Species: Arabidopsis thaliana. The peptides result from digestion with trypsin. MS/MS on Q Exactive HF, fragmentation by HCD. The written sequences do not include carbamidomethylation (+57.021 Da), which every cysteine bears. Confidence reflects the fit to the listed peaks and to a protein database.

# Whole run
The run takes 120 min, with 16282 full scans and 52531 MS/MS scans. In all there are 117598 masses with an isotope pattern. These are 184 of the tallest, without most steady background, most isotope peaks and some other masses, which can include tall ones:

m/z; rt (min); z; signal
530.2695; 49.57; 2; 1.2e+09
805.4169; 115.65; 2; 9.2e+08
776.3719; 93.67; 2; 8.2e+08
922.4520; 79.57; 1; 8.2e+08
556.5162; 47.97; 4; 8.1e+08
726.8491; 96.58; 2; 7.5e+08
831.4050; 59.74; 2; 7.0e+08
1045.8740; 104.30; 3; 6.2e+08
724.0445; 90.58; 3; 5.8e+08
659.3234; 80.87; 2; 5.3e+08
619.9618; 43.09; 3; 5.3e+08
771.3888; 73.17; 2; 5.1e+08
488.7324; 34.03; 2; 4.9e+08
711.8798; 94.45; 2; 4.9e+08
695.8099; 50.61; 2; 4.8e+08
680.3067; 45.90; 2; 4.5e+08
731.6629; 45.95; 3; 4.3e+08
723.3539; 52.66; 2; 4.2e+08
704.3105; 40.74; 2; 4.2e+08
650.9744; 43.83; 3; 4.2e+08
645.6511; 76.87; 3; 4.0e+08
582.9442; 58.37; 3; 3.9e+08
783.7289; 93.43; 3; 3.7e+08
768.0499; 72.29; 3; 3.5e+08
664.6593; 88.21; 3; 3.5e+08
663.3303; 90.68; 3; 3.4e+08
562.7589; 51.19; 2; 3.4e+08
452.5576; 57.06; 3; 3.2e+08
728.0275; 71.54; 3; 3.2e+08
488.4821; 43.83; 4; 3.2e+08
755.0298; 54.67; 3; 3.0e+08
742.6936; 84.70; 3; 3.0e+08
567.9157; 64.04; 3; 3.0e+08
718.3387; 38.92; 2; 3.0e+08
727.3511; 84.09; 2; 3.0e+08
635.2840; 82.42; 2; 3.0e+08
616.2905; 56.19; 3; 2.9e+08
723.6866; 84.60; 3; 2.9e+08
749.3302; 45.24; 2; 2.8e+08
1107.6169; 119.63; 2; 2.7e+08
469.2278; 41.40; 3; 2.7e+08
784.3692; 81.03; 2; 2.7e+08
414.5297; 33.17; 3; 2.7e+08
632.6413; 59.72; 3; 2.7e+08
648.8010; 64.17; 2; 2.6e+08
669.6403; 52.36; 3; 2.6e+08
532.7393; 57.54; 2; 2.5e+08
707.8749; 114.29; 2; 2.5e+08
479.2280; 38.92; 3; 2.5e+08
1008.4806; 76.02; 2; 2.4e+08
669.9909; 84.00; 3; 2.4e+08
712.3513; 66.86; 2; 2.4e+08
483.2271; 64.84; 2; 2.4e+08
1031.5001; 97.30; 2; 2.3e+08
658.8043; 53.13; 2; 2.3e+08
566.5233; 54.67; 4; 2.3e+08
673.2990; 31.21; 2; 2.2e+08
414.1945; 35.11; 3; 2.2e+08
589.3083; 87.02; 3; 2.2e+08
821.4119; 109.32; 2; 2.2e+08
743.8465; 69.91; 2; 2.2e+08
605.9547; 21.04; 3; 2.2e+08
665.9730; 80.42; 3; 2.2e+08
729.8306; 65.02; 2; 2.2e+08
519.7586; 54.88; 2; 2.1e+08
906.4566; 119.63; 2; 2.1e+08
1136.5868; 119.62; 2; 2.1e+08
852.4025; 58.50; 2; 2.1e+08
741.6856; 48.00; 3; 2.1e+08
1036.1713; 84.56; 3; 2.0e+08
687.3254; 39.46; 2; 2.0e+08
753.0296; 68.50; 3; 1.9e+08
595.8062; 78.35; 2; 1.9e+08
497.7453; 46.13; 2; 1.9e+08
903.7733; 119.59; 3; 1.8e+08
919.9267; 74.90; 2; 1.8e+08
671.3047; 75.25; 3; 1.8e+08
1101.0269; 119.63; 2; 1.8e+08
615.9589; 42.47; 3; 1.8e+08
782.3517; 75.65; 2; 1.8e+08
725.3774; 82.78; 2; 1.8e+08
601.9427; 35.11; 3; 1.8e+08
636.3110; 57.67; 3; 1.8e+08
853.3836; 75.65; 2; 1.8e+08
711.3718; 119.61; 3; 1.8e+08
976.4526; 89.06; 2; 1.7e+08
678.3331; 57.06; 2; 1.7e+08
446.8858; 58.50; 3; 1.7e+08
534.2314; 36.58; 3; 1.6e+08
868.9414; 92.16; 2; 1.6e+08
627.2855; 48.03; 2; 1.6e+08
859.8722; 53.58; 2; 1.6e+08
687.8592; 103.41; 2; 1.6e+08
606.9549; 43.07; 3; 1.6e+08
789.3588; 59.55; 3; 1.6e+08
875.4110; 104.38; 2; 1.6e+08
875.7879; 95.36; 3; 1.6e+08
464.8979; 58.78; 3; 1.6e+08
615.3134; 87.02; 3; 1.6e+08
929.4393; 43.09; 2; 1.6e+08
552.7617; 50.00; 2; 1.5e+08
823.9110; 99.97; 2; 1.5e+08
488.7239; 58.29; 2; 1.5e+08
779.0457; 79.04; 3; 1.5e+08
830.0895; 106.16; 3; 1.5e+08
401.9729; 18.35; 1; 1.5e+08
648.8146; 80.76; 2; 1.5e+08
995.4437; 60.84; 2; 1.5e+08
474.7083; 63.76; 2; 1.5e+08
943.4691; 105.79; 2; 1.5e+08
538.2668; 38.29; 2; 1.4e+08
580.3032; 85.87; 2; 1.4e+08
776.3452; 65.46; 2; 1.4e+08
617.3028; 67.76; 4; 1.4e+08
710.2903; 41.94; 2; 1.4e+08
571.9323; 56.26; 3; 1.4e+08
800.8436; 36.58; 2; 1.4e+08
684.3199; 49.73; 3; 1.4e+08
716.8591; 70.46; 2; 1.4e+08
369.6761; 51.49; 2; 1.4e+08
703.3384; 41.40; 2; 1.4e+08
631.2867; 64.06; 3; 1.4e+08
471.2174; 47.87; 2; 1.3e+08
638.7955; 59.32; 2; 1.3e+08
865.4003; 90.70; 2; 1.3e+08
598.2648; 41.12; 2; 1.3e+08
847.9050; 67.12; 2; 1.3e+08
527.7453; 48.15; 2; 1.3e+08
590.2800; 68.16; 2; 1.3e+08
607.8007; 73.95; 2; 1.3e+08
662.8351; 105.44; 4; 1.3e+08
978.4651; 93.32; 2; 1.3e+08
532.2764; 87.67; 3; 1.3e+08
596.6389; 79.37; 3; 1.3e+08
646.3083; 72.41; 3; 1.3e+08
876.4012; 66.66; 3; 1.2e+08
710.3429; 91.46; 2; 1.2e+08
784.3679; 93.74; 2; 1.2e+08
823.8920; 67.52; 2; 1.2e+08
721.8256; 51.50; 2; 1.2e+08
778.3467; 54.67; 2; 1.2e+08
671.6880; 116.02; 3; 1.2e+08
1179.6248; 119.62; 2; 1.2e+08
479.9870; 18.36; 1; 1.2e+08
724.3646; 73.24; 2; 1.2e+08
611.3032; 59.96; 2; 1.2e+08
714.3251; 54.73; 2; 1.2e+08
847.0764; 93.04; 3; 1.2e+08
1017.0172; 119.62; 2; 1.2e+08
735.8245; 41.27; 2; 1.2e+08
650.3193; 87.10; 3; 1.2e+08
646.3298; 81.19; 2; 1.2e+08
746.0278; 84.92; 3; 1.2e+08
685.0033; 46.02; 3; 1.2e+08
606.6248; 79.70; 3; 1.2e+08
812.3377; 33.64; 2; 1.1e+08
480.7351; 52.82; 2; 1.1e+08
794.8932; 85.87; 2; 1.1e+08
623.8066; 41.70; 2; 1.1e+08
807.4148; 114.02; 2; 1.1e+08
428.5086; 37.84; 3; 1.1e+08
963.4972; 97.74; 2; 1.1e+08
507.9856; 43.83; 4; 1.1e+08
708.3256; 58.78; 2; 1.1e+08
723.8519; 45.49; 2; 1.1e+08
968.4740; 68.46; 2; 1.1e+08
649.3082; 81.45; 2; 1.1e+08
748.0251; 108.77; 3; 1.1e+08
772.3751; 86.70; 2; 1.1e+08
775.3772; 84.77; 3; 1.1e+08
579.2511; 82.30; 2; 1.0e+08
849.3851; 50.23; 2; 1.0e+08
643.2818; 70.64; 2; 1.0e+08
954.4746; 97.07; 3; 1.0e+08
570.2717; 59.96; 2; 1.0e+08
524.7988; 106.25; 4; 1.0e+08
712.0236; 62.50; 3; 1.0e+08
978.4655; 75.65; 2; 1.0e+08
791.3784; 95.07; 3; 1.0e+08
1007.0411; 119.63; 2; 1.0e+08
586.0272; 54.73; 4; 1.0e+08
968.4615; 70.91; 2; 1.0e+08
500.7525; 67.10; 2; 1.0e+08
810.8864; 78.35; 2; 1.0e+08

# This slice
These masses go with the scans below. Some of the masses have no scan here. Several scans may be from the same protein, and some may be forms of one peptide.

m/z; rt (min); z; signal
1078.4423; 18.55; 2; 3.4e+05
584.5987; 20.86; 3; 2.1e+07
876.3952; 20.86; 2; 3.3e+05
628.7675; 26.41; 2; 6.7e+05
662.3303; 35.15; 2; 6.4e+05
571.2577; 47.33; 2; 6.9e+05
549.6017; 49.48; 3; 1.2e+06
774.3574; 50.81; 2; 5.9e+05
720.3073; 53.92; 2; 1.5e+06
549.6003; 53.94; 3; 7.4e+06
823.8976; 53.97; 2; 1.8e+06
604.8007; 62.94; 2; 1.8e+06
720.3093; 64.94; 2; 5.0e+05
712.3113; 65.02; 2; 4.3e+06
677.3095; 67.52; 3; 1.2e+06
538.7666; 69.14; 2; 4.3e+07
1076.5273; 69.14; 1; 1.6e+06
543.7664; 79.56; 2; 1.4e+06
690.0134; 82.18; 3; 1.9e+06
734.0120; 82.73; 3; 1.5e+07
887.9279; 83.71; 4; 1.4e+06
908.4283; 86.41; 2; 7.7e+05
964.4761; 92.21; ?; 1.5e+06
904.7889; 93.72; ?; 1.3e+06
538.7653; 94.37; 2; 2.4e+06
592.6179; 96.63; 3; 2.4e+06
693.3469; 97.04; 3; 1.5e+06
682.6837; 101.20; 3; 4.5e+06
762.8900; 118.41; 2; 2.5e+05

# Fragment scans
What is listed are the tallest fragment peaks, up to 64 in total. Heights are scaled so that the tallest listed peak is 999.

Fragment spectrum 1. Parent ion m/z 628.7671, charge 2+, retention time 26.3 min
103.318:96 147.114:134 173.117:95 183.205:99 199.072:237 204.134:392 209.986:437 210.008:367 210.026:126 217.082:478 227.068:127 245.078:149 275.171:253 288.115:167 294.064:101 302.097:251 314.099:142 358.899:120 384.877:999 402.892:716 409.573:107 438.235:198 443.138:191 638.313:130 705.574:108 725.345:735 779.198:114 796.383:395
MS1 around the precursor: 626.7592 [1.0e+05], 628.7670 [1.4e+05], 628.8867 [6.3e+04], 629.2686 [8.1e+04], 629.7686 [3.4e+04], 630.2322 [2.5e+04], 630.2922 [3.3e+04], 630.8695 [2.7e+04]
Top hit: EDSEASEAYAGK
Assignment confidence: 0.99
Marked peaks: {"147.114": "y1", "204.134": "y2", "217.082": "a2", "227.068": "b2-H2O", "245.078": "b2", "275.171": "y3", "314.099": "b3-H2O", "438.235": "y4", "443.138": "b4-H2O", "638.313": "y6", "725.345": "y7", "796.383": "y8"}

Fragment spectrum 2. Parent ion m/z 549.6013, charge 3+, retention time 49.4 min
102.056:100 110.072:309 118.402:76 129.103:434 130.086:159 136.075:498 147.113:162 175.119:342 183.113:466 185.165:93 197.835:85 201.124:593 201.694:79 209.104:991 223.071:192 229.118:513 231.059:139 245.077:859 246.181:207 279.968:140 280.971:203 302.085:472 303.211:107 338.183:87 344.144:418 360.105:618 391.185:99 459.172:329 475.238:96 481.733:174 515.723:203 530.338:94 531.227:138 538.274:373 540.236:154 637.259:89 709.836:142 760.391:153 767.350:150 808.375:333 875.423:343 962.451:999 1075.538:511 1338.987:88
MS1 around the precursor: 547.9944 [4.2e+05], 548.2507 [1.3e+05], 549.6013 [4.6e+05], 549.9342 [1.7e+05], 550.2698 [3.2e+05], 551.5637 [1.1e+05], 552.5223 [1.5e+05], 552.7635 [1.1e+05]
Top hit: LDDEVLSDDDQVRK
Assignment confidence: 0.99
Marked peaks: {"102.056": "Imm-E", "129.103": "y1-H2O", "130.086": "y1-NH3", "147.113": "y1", "201.124": "a2", "229.118": "b2", "303.211": "y2", "344.144": "b3", "360.105": "internal-DDE", "459.172": "internal-DDEV", "481.733": "y8^2", "530.338": "y4", "538.274": "y9^2", "709.836": "y12^2", "760.391": "y6", "767.350": "y13^2", "875.423": "y7", "962.451": "y8", "1075.538": "y9"}

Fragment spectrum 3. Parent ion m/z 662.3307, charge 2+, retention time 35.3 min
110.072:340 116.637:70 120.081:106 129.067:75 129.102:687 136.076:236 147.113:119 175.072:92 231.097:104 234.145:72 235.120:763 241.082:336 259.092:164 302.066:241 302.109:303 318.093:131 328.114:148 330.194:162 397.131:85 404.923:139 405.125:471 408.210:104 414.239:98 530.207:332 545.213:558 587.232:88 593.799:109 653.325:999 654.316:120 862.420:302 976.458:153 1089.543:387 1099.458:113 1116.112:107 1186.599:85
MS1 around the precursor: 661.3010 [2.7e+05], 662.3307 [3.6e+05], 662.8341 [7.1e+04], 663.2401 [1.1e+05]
Top hit: HPLNPIDESSSK
Assignment confidence: 0.99
Marked peaks: {"110.072": "Imm-H", "129.102": "y1-H2O", "147.113": "y1", "175.072": "internal-SS", "234.145": "y2", "235.120": "b2", "330.194": "b3-H2O", "408.210": "y4", "593.799": "y11^2", "653.325": "precursor-H2O^2", "862.420": "y8", "976.458": "y9", "1089.543": "y10", "1186.599": "y11"}

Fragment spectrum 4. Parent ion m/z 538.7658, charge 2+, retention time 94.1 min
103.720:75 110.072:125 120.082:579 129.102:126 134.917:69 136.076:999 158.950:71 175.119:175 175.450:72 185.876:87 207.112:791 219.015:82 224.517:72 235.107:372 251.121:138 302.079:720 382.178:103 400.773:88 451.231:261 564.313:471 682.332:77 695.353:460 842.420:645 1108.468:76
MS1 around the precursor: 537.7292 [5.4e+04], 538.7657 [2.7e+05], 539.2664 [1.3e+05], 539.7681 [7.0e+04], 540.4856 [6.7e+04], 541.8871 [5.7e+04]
Top hit: AYFMIFER
Assignment confidence: 0.99
Marked peaks: {"120.082": "Imm-F", "136.076": "Imm-Y", "175.119": "y1", "207.112": "a2", "235.107": "b2", "382.178": "b3", "451.231": "y3", "564.313": "y4", "695.353": "y5", "842.420": "y6"}

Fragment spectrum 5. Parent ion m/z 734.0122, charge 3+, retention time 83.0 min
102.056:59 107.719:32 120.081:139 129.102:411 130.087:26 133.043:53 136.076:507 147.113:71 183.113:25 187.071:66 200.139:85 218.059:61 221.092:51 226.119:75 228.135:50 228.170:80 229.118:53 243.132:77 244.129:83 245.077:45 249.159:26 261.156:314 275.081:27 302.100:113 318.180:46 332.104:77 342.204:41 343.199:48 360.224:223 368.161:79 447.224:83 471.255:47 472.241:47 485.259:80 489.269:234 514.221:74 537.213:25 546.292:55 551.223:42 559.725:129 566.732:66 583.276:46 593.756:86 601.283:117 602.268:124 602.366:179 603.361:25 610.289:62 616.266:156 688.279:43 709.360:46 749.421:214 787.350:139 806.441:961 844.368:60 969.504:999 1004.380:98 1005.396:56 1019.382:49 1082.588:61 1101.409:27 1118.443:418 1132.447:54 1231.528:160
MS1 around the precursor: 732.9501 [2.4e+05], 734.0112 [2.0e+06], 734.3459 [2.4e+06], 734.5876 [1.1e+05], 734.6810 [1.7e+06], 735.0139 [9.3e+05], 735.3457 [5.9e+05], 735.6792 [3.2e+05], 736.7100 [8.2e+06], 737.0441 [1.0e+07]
Top hit: VKDEEGEGCNIYGFLEVNK
Assignment confidence: 0.99
Marked peaks: {"102.056": "Imm-E", "120.081": "Imm-F", "129.102": "y1-H2O", "130.087": "y1-NH3", "133.043": "Imm-C(cam)", "136.076": "Imm-Y", "147.113": "y1", "187.071": "internal-EG", "200.139": "internal-NI-CO", "218.059": "internal-GC", "221.092": "internal-YG", "228.135": "internal-NI", "228.170": "b2", "229.118": "internal-EV", "243.132": "internal-LE", "244.129": "y2-NH3", "245.077": "internal-DE", "261.156": "y2", "275.081": "internal-CN", "318.180": "internal-GFL", "332.104": "internal-GCN", "342.204": "internal-LEV", "343.199": "b3", "360.224": "y3", "368.161": "internal-YGF", "447.224": "internal-GFLE", "471.255": "y4-H2O", "472.241": "b4", "485.259": "y8^2", "489.269": "y4", "559.725": "b10^2", "583.276": "b5-H2O", "601.283": "b5", "616.266": "b11^2", "749.421": "y6", "787.350": "b7", "806.441": "y7", "844.368": "b8", "969.504": "y8", "1082.588": "y9", "1101.409": "b10-NH3", "1118.443": "b10", "1231.528": "b11"}

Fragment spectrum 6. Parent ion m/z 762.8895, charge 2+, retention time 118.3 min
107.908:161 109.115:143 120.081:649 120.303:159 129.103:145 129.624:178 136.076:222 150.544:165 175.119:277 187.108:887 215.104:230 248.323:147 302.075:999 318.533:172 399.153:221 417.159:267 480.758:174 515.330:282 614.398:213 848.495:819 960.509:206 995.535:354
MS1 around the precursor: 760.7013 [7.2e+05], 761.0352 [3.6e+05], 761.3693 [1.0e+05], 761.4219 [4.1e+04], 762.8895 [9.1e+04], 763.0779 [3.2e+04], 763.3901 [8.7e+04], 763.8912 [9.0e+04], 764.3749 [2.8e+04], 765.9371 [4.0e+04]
Top hit: DVDSLM(ox)SFVNLLR
Assignment confidence: 0.99
Marked peaks: {"120.081": "Imm-F", "175.119": "y1", "187.108": "a2", "215.104": "b2", "399.153": "b4-H2O", "417.159": "b4", "515.330": "y4", "614.398": "y5", "848.495": "y7", "995.535": "y8"}

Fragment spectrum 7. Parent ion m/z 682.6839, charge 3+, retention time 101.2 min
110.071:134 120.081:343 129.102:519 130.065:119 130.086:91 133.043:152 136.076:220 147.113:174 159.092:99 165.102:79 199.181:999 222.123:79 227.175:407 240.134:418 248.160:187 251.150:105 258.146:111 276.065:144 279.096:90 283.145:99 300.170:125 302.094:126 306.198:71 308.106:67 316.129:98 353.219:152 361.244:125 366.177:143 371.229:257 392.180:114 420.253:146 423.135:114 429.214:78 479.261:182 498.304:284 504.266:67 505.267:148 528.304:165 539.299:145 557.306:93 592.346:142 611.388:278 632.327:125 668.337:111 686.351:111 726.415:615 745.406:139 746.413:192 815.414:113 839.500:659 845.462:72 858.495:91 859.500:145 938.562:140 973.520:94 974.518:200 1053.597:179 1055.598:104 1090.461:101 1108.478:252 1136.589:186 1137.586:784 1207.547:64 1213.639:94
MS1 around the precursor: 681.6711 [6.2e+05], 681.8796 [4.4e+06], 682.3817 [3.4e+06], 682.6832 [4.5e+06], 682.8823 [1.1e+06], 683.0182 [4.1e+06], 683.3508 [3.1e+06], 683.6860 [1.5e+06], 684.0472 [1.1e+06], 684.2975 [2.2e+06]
Top hit: EKLWEFCDVLDIHITK
Assignment confidence: 0.99
Marked peaks: {"110.071": "Imm-H", "120.081": "Imm-F", "129.102": "y1-H2O", "130.086": "y1-NH3", "133.043": "Imm-C(cam)", "147.113": "y1", "159.092": "Imm-W", "240.134": "b2-H2O", "248.160": "y2", "251.150": "internal-IH", "258.146": "b2", "276.065": "internal-CD", "300.170": "internal-LW", "306.198": "y5^2", "308.106": "internal-FC", "316.129": "internal-WE", "353.219": "b3-H2O", "361.244": "y3", "366.177": "internal-DIH", "371.229": "b3", "420.253": "y7^2", "423.135": "internal-FCD", "429.214": "internal-LWE", "479.261": "internal-LDIH", "498.304": "y4", "539.299": "b4-H2O", "557.306": "b4", "611.388": "y5", "668.337": "b5-H2O", "686.351": "b5", "726.415": "y6", "815.414": "b6-H2O", "839.500": "y7", "938.562": "y8", "1053.597": "y9", "1090.461": "b8-H2O", "1108.478": "b8", "1207.547": "b9"}
Another precursor seems to contribute: LIYDLLQDELK (2+, m/z 681.88): b2 227.175, y4 504.266, b4 505.267, y5 632.327, y6 745.406, y7 858.495, y8 973.520, b8 974.518, y9 1136.589

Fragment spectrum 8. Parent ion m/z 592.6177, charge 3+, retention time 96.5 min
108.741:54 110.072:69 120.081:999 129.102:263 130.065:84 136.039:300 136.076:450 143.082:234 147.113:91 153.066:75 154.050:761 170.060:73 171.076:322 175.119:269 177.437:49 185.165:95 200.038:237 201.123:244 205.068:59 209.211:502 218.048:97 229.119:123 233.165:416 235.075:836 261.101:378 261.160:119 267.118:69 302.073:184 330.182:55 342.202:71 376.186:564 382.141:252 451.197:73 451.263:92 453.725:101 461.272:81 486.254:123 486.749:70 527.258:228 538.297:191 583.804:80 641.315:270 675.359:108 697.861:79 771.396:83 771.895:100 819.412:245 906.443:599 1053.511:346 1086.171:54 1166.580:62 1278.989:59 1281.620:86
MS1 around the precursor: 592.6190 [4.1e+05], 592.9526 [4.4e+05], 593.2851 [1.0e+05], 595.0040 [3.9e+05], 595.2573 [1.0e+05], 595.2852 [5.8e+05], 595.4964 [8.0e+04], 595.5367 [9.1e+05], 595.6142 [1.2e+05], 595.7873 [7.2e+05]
Top hit: SM(ox)FLDLFSGSHSYLR
Assignment confidence: 0.99
Marked peaks: {"110.072": "Imm-H", "120.081": "Imm-F", "136.076": "Imm-Y", "171.076": "b2-CH4SO", "175.119": "y1", "201.123": "internal-LD-CO", "229.119": "internal-LD", "233.165": "internal-FL-CO", "235.075": "b2", "261.160": "internal-FL", "342.202": "internal-LDL", "376.186": "internal-FLD", "382.141": "b3", "451.263": "y3", "453.725": "y8^2", "527.258": "y9^2", "538.297": "y4", "583.804": "y10^2", "641.315": "y11^2", "675.359": "y5", "697.861": "y12^2", "771.396": "y13^2", "771.895": "y13^2 iso1", "819.412": "y7", "906.443": "y8", "1053.511": "y9", "1166.580": "y10", "1281.620": "y11"}

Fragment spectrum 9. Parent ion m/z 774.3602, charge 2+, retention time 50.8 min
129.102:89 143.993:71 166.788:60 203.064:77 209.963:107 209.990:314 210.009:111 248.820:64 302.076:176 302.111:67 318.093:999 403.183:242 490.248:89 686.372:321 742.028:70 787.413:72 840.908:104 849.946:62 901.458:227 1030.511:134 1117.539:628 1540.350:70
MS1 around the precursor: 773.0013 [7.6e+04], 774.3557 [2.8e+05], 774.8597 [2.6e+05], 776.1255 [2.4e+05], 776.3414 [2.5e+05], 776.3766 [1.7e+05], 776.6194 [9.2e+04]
Top hit: SDDISENTPVDEVK
Assignment confidence: 0.99
Marked peaks: {"129.102": "y1-H2O", "203.064": "b2", "318.093": "b3", "490.248": "y4", "686.372": "y6", "787.413": "y7", "901.458": "y8", "1030.511": "y9", "1117.539": "y10"}

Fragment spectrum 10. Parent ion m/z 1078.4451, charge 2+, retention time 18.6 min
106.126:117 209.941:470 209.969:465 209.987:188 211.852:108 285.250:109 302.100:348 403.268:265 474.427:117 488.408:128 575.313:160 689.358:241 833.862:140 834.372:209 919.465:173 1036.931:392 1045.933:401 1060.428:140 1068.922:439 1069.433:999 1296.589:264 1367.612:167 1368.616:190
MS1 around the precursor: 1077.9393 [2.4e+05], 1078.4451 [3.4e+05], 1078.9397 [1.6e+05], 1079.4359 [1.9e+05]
Top hit: EEDDNGGAATM(ox)ETENGDQKK picked at isotope +1
Assignment confidence: 0.85
Marked peaks: {"403.268": "y3", "575.313": "y5", "689.358": "y6", "833.862": "y16^2", "919.465": "y8", "1068.922": "precursor-H2O^2", "1069.433": "precursor-NH3^2", "1296.589": "y11", "1367.612": "y12", "1368.616": "y12 iso1"}

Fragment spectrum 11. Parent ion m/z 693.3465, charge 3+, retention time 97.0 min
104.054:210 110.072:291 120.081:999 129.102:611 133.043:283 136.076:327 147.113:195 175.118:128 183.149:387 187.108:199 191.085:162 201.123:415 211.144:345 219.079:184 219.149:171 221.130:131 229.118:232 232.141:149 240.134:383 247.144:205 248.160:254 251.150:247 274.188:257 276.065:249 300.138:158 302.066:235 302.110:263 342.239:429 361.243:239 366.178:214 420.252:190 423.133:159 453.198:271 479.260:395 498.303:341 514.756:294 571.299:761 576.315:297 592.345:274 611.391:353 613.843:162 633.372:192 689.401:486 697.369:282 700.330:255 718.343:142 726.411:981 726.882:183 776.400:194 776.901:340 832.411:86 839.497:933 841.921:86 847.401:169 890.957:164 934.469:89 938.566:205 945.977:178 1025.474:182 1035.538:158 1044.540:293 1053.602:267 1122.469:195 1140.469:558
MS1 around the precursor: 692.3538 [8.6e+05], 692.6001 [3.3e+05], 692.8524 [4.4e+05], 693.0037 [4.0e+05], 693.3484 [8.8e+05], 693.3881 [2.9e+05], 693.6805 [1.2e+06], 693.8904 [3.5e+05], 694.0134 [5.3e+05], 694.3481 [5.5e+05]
Compared with scan 7, the neutral mass is about 31.99 Da heavier. Shared peaks include scan 7's y3, y4, y5, y6, y7, y7^2, y8 and y9. Moved by the same mass: scan 7's b5 to 718.343, b8 to 1140.469.
Top hit: EKLW(diox)EFCDVLDIHITK
Assignment confidence: 0.85
Marked peaks: {"110.072": "Imm-H", "120.081": "Imm-F", "129.102": "y1-H2O", "133.043": "Imm-C(cam)", "147.113": "y1", "201.123": "internal-LD-CO", "229.118": "internal-LD", "240.134": "b2-H2O", "248.160": "y2", "251.150": "internal-IH", "276.065": "internal-CD", "361.243": "y3", "366.178": "internal-DIH", "420.252": "y7^2", "423.133": "internal-FCD", "479.260": "internal-LDIH", "498.303": "y4", "611.391": "y5", "700.330": "b5-H2O", "718.343": "b5", "726.411": "y6", "839.497": "y7", "847.401": "b6-H2O", "938.566": "y8", "1053.602": "y9", "1122.469": "b8-H2O", "1140.469": "b8"}

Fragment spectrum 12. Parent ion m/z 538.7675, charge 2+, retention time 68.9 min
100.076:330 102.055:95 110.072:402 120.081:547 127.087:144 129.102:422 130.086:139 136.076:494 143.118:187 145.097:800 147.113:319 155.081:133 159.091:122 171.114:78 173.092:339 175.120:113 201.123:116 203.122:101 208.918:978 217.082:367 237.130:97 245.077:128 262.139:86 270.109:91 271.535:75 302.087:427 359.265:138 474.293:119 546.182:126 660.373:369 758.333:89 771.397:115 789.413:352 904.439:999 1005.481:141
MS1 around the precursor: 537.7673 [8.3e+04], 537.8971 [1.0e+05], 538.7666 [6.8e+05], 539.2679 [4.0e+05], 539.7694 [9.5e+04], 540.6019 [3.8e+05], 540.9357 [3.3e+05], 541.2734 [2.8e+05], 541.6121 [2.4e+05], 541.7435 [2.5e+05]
Top hit: ATDEWDLVK
Assignment confidence: 0.99
Marked peaks: {"102.055": "Imm-E", "129.102": "y1-H2O", "130.086": "y1-NH3", "145.097": "a2", "147.113": "y1", "155.081": "b2-H2O", "159.091": "Imm-W", "173.092": "b2", "217.082": "internal-TD", "245.077": "internal-DE", "270.109": "b3-H2O", "359.265": "y3", "474.293": "y4", "546.182": "internal-DEWD", "660.373": "y5", "771.397": "y6-H2O", "789.413": "y6", "904.439": "y7", "1005.481": "y8"}

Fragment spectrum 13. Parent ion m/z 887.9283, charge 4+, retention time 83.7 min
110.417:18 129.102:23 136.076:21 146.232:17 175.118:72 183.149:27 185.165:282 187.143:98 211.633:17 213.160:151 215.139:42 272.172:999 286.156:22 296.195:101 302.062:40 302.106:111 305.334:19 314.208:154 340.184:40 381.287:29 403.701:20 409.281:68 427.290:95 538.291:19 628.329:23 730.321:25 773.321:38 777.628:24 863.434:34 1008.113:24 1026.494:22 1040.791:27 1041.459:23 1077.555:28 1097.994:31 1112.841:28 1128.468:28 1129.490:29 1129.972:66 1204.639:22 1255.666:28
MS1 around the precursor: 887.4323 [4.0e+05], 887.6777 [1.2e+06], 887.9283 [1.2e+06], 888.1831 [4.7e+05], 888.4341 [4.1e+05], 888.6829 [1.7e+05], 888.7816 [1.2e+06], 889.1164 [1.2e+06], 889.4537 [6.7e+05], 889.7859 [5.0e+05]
Top hit: LVTLVEAGQHLQPIEYCPAEAVAHM(ox)PCEDPR picked at isotope +2
Assignment confidence: 0.90
Marked peaks: {"136.076": "Imm-Y", "175.118": "y1", "185.165": "a2", "187.143": "internal-TL-CO", "213.160": "b2", "215.139": "internal-TL", "272.172": "y2", "296.195": "b3-H2O", "314.208": "b3", "340.184": "internal-PIE", "409.281": "b4-H2O", "427.290": "b4", "773.321": "y6", "1040.791": "y27^3", "1128.468": "y9", "1129.490": "y19^2"}

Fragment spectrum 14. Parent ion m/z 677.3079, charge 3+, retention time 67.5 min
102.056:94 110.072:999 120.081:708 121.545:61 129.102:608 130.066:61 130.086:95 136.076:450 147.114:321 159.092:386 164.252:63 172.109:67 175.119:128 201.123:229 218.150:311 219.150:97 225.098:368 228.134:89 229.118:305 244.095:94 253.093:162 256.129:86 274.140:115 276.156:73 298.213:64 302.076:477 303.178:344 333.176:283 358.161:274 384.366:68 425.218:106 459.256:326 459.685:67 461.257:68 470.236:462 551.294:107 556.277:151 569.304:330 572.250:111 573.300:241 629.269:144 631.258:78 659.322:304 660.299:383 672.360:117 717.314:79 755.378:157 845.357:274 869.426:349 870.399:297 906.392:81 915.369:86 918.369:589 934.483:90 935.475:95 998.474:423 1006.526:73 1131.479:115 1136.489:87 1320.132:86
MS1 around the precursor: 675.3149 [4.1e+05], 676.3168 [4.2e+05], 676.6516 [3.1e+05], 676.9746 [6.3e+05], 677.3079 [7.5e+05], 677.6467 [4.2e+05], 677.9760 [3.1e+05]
Top hit: HSSLM(ox)GSSDIENWVHDAK picked at isotope +1
Assignment confidence: 0.99
Marked peaks: {"102.056": "Imm-E", "110.072": "Imm-H", "129.102": "y1-H2O", "130.086": "y1-NH3", "147.114": "y1", "159.092": "Imm-W", "201.123": "y2-NH3", "218.150": "y2", "225.098": "b2", "229.118": "internal-DI", "244.095": "internal-EN", "253.093": "internal-HD", "333.176": "y3", "358.161": "internal-DIE", "425.218": "b4", "459.685": "b9^2", "470.236": "y4", "551.294": "y5-H2O", "556.277": "y9^2", "569.304": "y5", "572.250": "b5", "629.269": "b6", "755.378": "y6", "869.426": "y7", "906.392": "b16^2", "918.369": "b9", "998.474": "y8"}

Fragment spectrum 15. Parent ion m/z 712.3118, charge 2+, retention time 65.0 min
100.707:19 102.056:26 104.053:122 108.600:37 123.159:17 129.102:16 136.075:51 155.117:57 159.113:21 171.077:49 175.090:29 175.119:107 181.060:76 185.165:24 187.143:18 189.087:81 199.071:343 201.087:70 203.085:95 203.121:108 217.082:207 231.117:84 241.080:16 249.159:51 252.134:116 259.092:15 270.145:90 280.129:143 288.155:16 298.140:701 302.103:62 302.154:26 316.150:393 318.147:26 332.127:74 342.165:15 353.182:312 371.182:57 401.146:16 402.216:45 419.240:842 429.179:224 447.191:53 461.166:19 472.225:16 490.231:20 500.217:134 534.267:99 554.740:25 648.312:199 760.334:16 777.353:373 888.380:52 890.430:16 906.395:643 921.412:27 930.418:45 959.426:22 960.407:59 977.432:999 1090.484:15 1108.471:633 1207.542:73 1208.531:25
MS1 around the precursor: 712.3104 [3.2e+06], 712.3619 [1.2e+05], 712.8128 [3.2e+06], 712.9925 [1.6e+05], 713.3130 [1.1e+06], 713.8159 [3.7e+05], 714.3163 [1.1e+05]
Top hit: ESVMAEENDPFR
Assignment confidence: 0.99
Marked peaks: {"102.056": "a1", "104.053": "Imm-M", "175.090": "internal-MA-CO", "175.119": "y1", "189.087": "a2", "199.071": "b2-H2O", "201.087": "internal-AE", "203.085": "internal-MA", "203.121": "internal-VM-CO", "217.082": "b2", "231.117": "internal-VM", "241.080": "internal-EE-H2O", "259.092": "internal-EE", "288.155": "a3", "298.140": "b3-H2O", "302.154": "internal-VMA", "316.150": "b3", "318.147": "internal-SVM", "332.127": "internal-MAE", "402.216": "y3-NH3", "419.240": "y3", "429.179": "b4-H2O", "447.191": "b4", "461.166": "internal-MAEE", "500.217": "b5-H2O", "534.267": "y4", "554.740": "y9^2", "648.312": "y5", "777.353": "y6", "888.380": "y7-H2O", "906.395": "y7", "959.426": "y8-H2O", "960.407": "y8-NH3", "977.432": "y8", "1108.471": "y9", "1207.542": "y10"}

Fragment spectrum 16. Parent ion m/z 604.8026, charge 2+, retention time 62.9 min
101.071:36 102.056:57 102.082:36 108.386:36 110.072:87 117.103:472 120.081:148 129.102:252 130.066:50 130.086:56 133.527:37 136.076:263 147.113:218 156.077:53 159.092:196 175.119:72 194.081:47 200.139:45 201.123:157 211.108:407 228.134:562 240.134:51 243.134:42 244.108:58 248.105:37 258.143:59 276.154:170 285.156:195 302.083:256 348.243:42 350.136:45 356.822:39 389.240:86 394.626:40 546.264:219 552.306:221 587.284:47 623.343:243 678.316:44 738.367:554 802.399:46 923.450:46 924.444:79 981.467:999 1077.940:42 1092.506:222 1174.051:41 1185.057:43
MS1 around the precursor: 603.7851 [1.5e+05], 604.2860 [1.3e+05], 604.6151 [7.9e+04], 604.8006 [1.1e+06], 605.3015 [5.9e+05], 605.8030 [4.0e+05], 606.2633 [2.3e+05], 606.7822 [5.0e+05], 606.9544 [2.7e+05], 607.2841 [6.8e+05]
Top hit: VQGWN(deam)AYLEK
Assignment confidence: 0.99
Marked peaks: {"101.071": "Imm-Q", "102.056": "Imm-E", "129.102": "y1-H2O", "130.086": "y1-NH3", "136.076": "Imm-Y", "147.113": "y1", "159.092": "Imm-W", "200.139": "a2", "211.108": "b2-NH3", "228.134": "b2", "243.134": "internal-LE", "244.108": "internal-GW", "258.143": "y2-H2O", "276.154": "y2", "285.156": "b3", "350.136": "internal-N(deam)AY", "389.240": "y3", "546.264": "y9-H2O^2", "552.306": "y4", "623.343": "y5", "738.367": "y6", "924.444": "y7", "981.467": "y8", "1092.506": "y9-NH3"}

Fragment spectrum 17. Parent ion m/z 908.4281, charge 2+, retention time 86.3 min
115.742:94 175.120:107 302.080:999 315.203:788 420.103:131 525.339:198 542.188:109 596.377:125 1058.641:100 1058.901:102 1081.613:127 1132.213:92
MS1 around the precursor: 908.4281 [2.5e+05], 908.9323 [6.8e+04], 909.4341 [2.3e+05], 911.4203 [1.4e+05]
Top hit: (ac)-M(ox)DDWEDEKIAPLPAK
Assignment confidence: 0.90
Marked peaks: {"315.203": "y3", "420.103": "b3", "525.339": "y5", "542.188": "b4-CH4SO", "596.377": "y6"}

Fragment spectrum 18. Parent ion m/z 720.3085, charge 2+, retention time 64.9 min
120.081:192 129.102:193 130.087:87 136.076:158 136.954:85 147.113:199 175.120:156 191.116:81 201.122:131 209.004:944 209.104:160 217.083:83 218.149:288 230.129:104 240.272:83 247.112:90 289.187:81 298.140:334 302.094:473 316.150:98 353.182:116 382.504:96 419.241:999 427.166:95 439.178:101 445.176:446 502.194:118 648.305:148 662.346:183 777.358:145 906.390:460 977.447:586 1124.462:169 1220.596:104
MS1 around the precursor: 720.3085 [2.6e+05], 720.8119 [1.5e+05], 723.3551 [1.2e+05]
Compared with scan 15, the neutral mass is about 15.99 Da heavier. The peaks in common include scan 15's b2, b3, y1, y3, y5, y6, y7 and y8. Shifted by that mass: that scan's y9 to 1124.462.
Top hit: ESVM(ox)AEENDPFR
Assignment confidence: 0.99
Marked peaks: {"120.081": "Imm-F", "175.120": "y1", "217.083": "b2", "247.112": "internal-VM(ox)", "298.140": "b3-H2O", "316.150": "b3", "419.241": "y3", "445.176": "b4-H2O", "648.305": "y5", "777.358": "y6", "906.390": "y7", "977.447": "y8", "1124.462": "y9"}

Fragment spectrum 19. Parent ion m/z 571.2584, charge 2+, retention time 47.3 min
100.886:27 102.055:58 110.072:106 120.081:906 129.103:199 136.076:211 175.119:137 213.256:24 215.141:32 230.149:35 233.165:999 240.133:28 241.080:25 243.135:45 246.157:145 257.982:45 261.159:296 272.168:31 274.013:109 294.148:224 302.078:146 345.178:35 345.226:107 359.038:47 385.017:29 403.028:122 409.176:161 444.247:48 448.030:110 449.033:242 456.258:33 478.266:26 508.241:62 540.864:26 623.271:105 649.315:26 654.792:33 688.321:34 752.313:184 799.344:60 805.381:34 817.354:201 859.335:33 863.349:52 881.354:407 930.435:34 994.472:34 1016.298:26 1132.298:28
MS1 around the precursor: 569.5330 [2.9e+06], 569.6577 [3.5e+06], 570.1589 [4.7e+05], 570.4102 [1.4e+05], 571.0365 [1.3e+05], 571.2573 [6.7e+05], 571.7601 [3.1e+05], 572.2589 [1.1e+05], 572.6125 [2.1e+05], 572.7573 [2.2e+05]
Top hit: FLEEDVDM(ox)K
Assignment confidence: 0.99
Marked peaks: {"102.055": "Imm-E", "120.081": "Imm-F", "129.103": "y1-H2O", "215.141": "internal-LE-CO", "230.149": "y2-CH4SO", "233.165": "a2", "243.135": "internal-LE", "261.159": "b2", "294.148": "y2", "345.178": "y3-CH4SO", "409.176": "y3", "444.247": "y4-CH4SO", "508.241": "y4", "623.271": "y5", "752.313": "y6", "817.354": "y7-CH4SO", "863.349": "y7-H2O", "881.354": "y7", "930.435": "y8-CH4SO"}

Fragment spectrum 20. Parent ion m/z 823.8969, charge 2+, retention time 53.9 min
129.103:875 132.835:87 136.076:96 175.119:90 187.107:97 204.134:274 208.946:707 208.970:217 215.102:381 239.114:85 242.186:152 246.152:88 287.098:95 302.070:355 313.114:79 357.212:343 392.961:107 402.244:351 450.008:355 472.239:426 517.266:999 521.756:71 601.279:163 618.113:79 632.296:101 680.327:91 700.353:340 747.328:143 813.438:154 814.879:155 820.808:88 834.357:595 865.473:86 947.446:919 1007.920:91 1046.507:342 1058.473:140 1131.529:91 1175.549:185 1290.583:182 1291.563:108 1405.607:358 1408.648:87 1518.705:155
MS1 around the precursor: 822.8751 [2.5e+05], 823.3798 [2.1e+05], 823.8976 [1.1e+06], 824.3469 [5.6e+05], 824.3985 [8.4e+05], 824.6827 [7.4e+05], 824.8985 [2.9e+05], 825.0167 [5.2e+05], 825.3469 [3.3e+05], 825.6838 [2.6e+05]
Top hit: KLDDEVLSDDDQVR
Assignment confidence: 0.99
Marked peaks: {"175.119": "y1", "242.186": "b2", "357.212": "b3", "402.244": "y3", "472.239": "b4", "517.266": "y4", "601.279": "b5", "632.296": "y5", "700.353": "b6", "747.328": "y6", "813.438": "b7", "814.879": "precursor-H2O^2", "834.357": "y7", "947.446": "y8", "1046.507": "y9", "1175.549": "y10", "1290.583": "y11", "1405.607": "y12", "1518.705": "y13"}

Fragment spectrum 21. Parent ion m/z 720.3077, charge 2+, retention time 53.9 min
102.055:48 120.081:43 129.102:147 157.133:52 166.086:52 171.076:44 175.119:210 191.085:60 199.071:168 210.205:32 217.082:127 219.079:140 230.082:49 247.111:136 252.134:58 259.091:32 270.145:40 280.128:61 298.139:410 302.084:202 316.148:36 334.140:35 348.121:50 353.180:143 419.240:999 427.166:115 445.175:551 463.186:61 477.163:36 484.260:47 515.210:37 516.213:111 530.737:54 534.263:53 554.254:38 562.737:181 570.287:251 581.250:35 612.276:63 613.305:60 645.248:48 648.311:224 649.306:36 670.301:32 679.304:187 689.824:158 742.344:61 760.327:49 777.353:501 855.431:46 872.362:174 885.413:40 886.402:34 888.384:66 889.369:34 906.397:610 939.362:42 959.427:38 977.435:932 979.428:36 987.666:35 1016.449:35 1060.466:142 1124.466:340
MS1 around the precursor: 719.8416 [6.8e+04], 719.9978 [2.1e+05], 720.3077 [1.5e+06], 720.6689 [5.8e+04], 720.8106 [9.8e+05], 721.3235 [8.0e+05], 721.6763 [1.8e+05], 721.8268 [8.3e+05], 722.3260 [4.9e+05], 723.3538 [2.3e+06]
Same precursor as scan 18, but 11 min earlier. Shared peaks include that scan's b3, y1, y3, y5, y6, y7, y8 and y9.
Top hit: ESVM(ox)AEENDPFR
Assignment confidence: 0.99
Marked peaks: {"102.055": "a1", "120.081": "Imm-F", "175.119": "y1", "191.085": "internal-M(ox)A-CO", "199.071": "b2-H2O", "217.082": "b2", "219.079": "internal-M(ox)A", "247.111": "internal-VM(ox)", "259.091": "internal-EE", "298.139": "b3-H2O", "316.148": "b3", "334.140": "internal-SVM(ox)", "348.121": "internal-M(ox)AE", "419.240": "y3", "445.175": "b4-H2O", "463.186": "b4", "477.163": "internal-M(ox)AEE", "516.213": "b5-H2O", "530.737": "y9-CH4SO^2", "534.263": "y4", "562.737": "y9^2", "612.276": "y10^2", "645.248": "b6-H2O", "648.311": "y5", "760.327": "y6-NH3", "777.353": "y6", "888.384": "y7-H2O", "889.369": "y7-NH3", "906.397": "y7", "959.427": "y8-H2O", "977.435": "y8", "1060.466": "y9-CH4SO", "1124.466": "y9"}

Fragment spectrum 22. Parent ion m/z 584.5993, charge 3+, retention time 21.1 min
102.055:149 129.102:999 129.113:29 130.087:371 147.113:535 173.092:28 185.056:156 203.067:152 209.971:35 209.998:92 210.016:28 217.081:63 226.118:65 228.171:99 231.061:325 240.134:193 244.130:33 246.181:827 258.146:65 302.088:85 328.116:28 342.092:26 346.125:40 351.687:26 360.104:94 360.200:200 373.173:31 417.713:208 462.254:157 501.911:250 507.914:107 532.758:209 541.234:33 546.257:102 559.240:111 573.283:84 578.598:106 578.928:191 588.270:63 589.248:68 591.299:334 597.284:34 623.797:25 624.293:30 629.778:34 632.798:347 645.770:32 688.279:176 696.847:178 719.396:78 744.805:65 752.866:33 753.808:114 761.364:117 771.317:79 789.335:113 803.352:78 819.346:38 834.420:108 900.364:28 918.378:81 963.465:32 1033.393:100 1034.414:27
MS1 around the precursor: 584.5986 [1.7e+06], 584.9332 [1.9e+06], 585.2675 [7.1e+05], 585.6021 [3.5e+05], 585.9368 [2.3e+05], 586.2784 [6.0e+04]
Top hit: DDEKAETEDKESEVK
Assignment confidence: 0.99
Marked peaks: {"102.055": "Imm-E", "129.102": "y1-H2O", "130.087": "y1-NH3", "147.113": "y1", "203.067": "a2", "217.081": "internal-ES", "228.171": "y2-H2O", "231.061": "b2", "240.134": "internal-EK-H2O", "244.130": "internal-DK", "246.181": "y2", "258.146": "internal-EK", "328.116": "internal-TED-H2O", "342.092": "b3-H2O", "346.125": "internal-TED", "351.687": "y6-NH3^2", "360.104": "b3", "360.200": "y6^2", "373.173": "internal-DEK", "417.713": "y7^2", "462.254": "y4", "507.914": "y13^3", "532.758": "y9^2", "546.257": "y14^3", "559.240": "b5", "573.283": "y5-H2O", "578.598": "precursor-H2O^3", "578.928": "precursor-NH3^3", "588.270": "y10-H2O^2", "591.299": "y5", "597.284": "y10^2", "623.797": "y11-H2O^2", "624.293": "y11-NH3^2", "632.798": "y11^2", "645.770": "b11^2", "688.279": "b6", "696.847": "y12^2", "719.396": "y6", "744.805": "b13-H2O^2", "753.808": "b13^2", "761.364": "y13^2", "771.317": "b7-H2O", "789.335": "b7", "803.352": "b14^2", "834.420": "y7", "900.364": "b8-H2O", "918.378": "b8", "963.465": "y8", "1033.393": "b9"}

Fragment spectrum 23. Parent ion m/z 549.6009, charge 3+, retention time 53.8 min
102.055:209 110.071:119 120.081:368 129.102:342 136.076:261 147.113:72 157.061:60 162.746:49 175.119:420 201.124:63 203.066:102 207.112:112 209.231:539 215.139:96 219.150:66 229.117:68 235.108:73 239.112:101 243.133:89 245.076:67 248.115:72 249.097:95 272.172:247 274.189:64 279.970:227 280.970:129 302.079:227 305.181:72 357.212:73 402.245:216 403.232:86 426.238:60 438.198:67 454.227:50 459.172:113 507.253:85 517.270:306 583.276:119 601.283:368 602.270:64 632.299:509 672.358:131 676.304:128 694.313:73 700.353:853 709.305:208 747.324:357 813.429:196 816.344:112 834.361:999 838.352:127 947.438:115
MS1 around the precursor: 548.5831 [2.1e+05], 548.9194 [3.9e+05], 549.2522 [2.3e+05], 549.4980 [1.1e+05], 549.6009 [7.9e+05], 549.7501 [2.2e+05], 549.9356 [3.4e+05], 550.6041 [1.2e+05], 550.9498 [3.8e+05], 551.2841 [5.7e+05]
Same neutral mass as scan 20, in a different charge state and at about the same time. The peaks in common include scan 20's b7, y1, y3, y4, y5, y6, y7 and y8.
Top hit: KLDDEVLSDDDQVR
Assignment confidence: 0.99
Marked peaks: {"102.055": "Imm-E", "175.119": "y1", "201.124": "internal-LS", "203.066": "internal-SD", "229.117": "internal-LD", "245.076": "internal-DE", "274.189": "y2", "357.212": "b3", "402.245": "y3", "454.227": "b4-H2O", "459.172": "internal-DDEV", "517.270": "y4", "583.276": "b5-H2O", "601.283": "b5", "632.299": "y5", "672.358": "a6", "694.313": "y12-H2O^2", "700.353": "b6", "747.324": "y6", "813.429": "b7", "816.344": "y7-H2O", "834.361": "y7", "947.438": "y8"}

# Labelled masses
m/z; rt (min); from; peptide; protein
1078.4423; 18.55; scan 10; EEDDNGGAATM(ox)ETENGDQKK picked at isotope +1; SPDSYN1
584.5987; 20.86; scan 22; DDEKAETEDKESEVK; DEK3
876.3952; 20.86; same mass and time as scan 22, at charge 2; DDEKAETEDKESEVK; DEK3
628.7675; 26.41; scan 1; EDSEASEAYAGK; BHP
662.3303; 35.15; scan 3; HPLNPIDESSSK; SPDSYN1
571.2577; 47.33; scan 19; FLEEDVDM(ox)K; CYP98A3
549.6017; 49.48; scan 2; LDDEVLSDDDQVRK; BHP
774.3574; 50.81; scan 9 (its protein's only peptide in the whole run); SDDISENTPVDEVK; MHM17.12 (rests on one peptide)
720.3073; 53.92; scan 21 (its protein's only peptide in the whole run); ESVM(ox)AEENDPFR; At5g67200 (rests on one peptide)
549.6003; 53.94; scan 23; KLDDEVLSDDDQVR; BHP
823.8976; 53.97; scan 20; KLDDEVLSDDDQVR; BHP
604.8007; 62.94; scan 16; VQGWN(deam)AYLEK; PYRE-F
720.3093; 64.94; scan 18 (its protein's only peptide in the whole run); ESVM(ox)AEENDPFR; At5g67200 (rests on one peptide)
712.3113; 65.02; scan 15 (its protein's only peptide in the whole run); ESVMAEENDPFR; At5g67200 (rests on one peptide)
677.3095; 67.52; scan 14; HSSLM(ox)GSSDIENWVHDAK picked at isotope +1; DGS1
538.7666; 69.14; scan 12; ATDEWDLVK; DGS1
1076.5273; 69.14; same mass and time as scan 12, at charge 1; ATDEWDLVK; DGS1
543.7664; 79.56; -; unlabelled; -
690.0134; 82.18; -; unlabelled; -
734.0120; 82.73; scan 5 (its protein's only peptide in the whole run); VKDEEGEGCNIYGFLEVNK; Endoplasmic reticulum vesicle transporter protein (F4I1K2) (rests on one peptide)
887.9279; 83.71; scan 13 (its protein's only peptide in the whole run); LVTLVEAGQHLQPIEYCPAEAVAHM(ox)PCEDPR picked at isotope +2; QUA3 (rests on one peptide)
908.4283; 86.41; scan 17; (ac)-M(ox)DDWEDEKIAPLPAK; Eukaryotic translation initiation factor 3 subunit J (A0A7G2E0E5)
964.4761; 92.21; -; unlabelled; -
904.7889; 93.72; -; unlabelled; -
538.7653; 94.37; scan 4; AYFMIFER; DGS1
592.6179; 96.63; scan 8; SM(ox)FLDLFSGSHSYLR; At2g21390
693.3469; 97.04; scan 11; EKLW(diox)EFCDVLDIHITK; DEK3
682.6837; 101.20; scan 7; EKLWEFCDVLDIHITK; DEK3
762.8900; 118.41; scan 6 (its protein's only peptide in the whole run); DVDSLM(ox)SFVNLLR; APR2 (rests on one peptide)

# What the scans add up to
- Scans 1, 2, 20 and 23: 3 peptides of Serine/threonine-protein kinase 12 (BHP, Q93Z30). These scans cover residues 185-199 and 361-372 of its 459 residues.
- Scans 3 and 10: 2 peptides of Spermidine synthase 1 (SPDSYN1, Q9ZUB3). These scans cover residues 16-35 and 291-302 of its 334 residues.
- Scans 4, 12 and 14: 3 peptides of Protein DGS1, mitochondrial (DGS1, Q8GUK1). These scans cover residues 127-134, 322-339 and 557-565 of its 602 residues.
- Scans 7, 11 and 22: 2 peptides of DEK domain-containing chromatin-associated protein 3 (DEK3, Q9SUA1). These scans cover residues 61-75 and 421-436 of its 763 residues.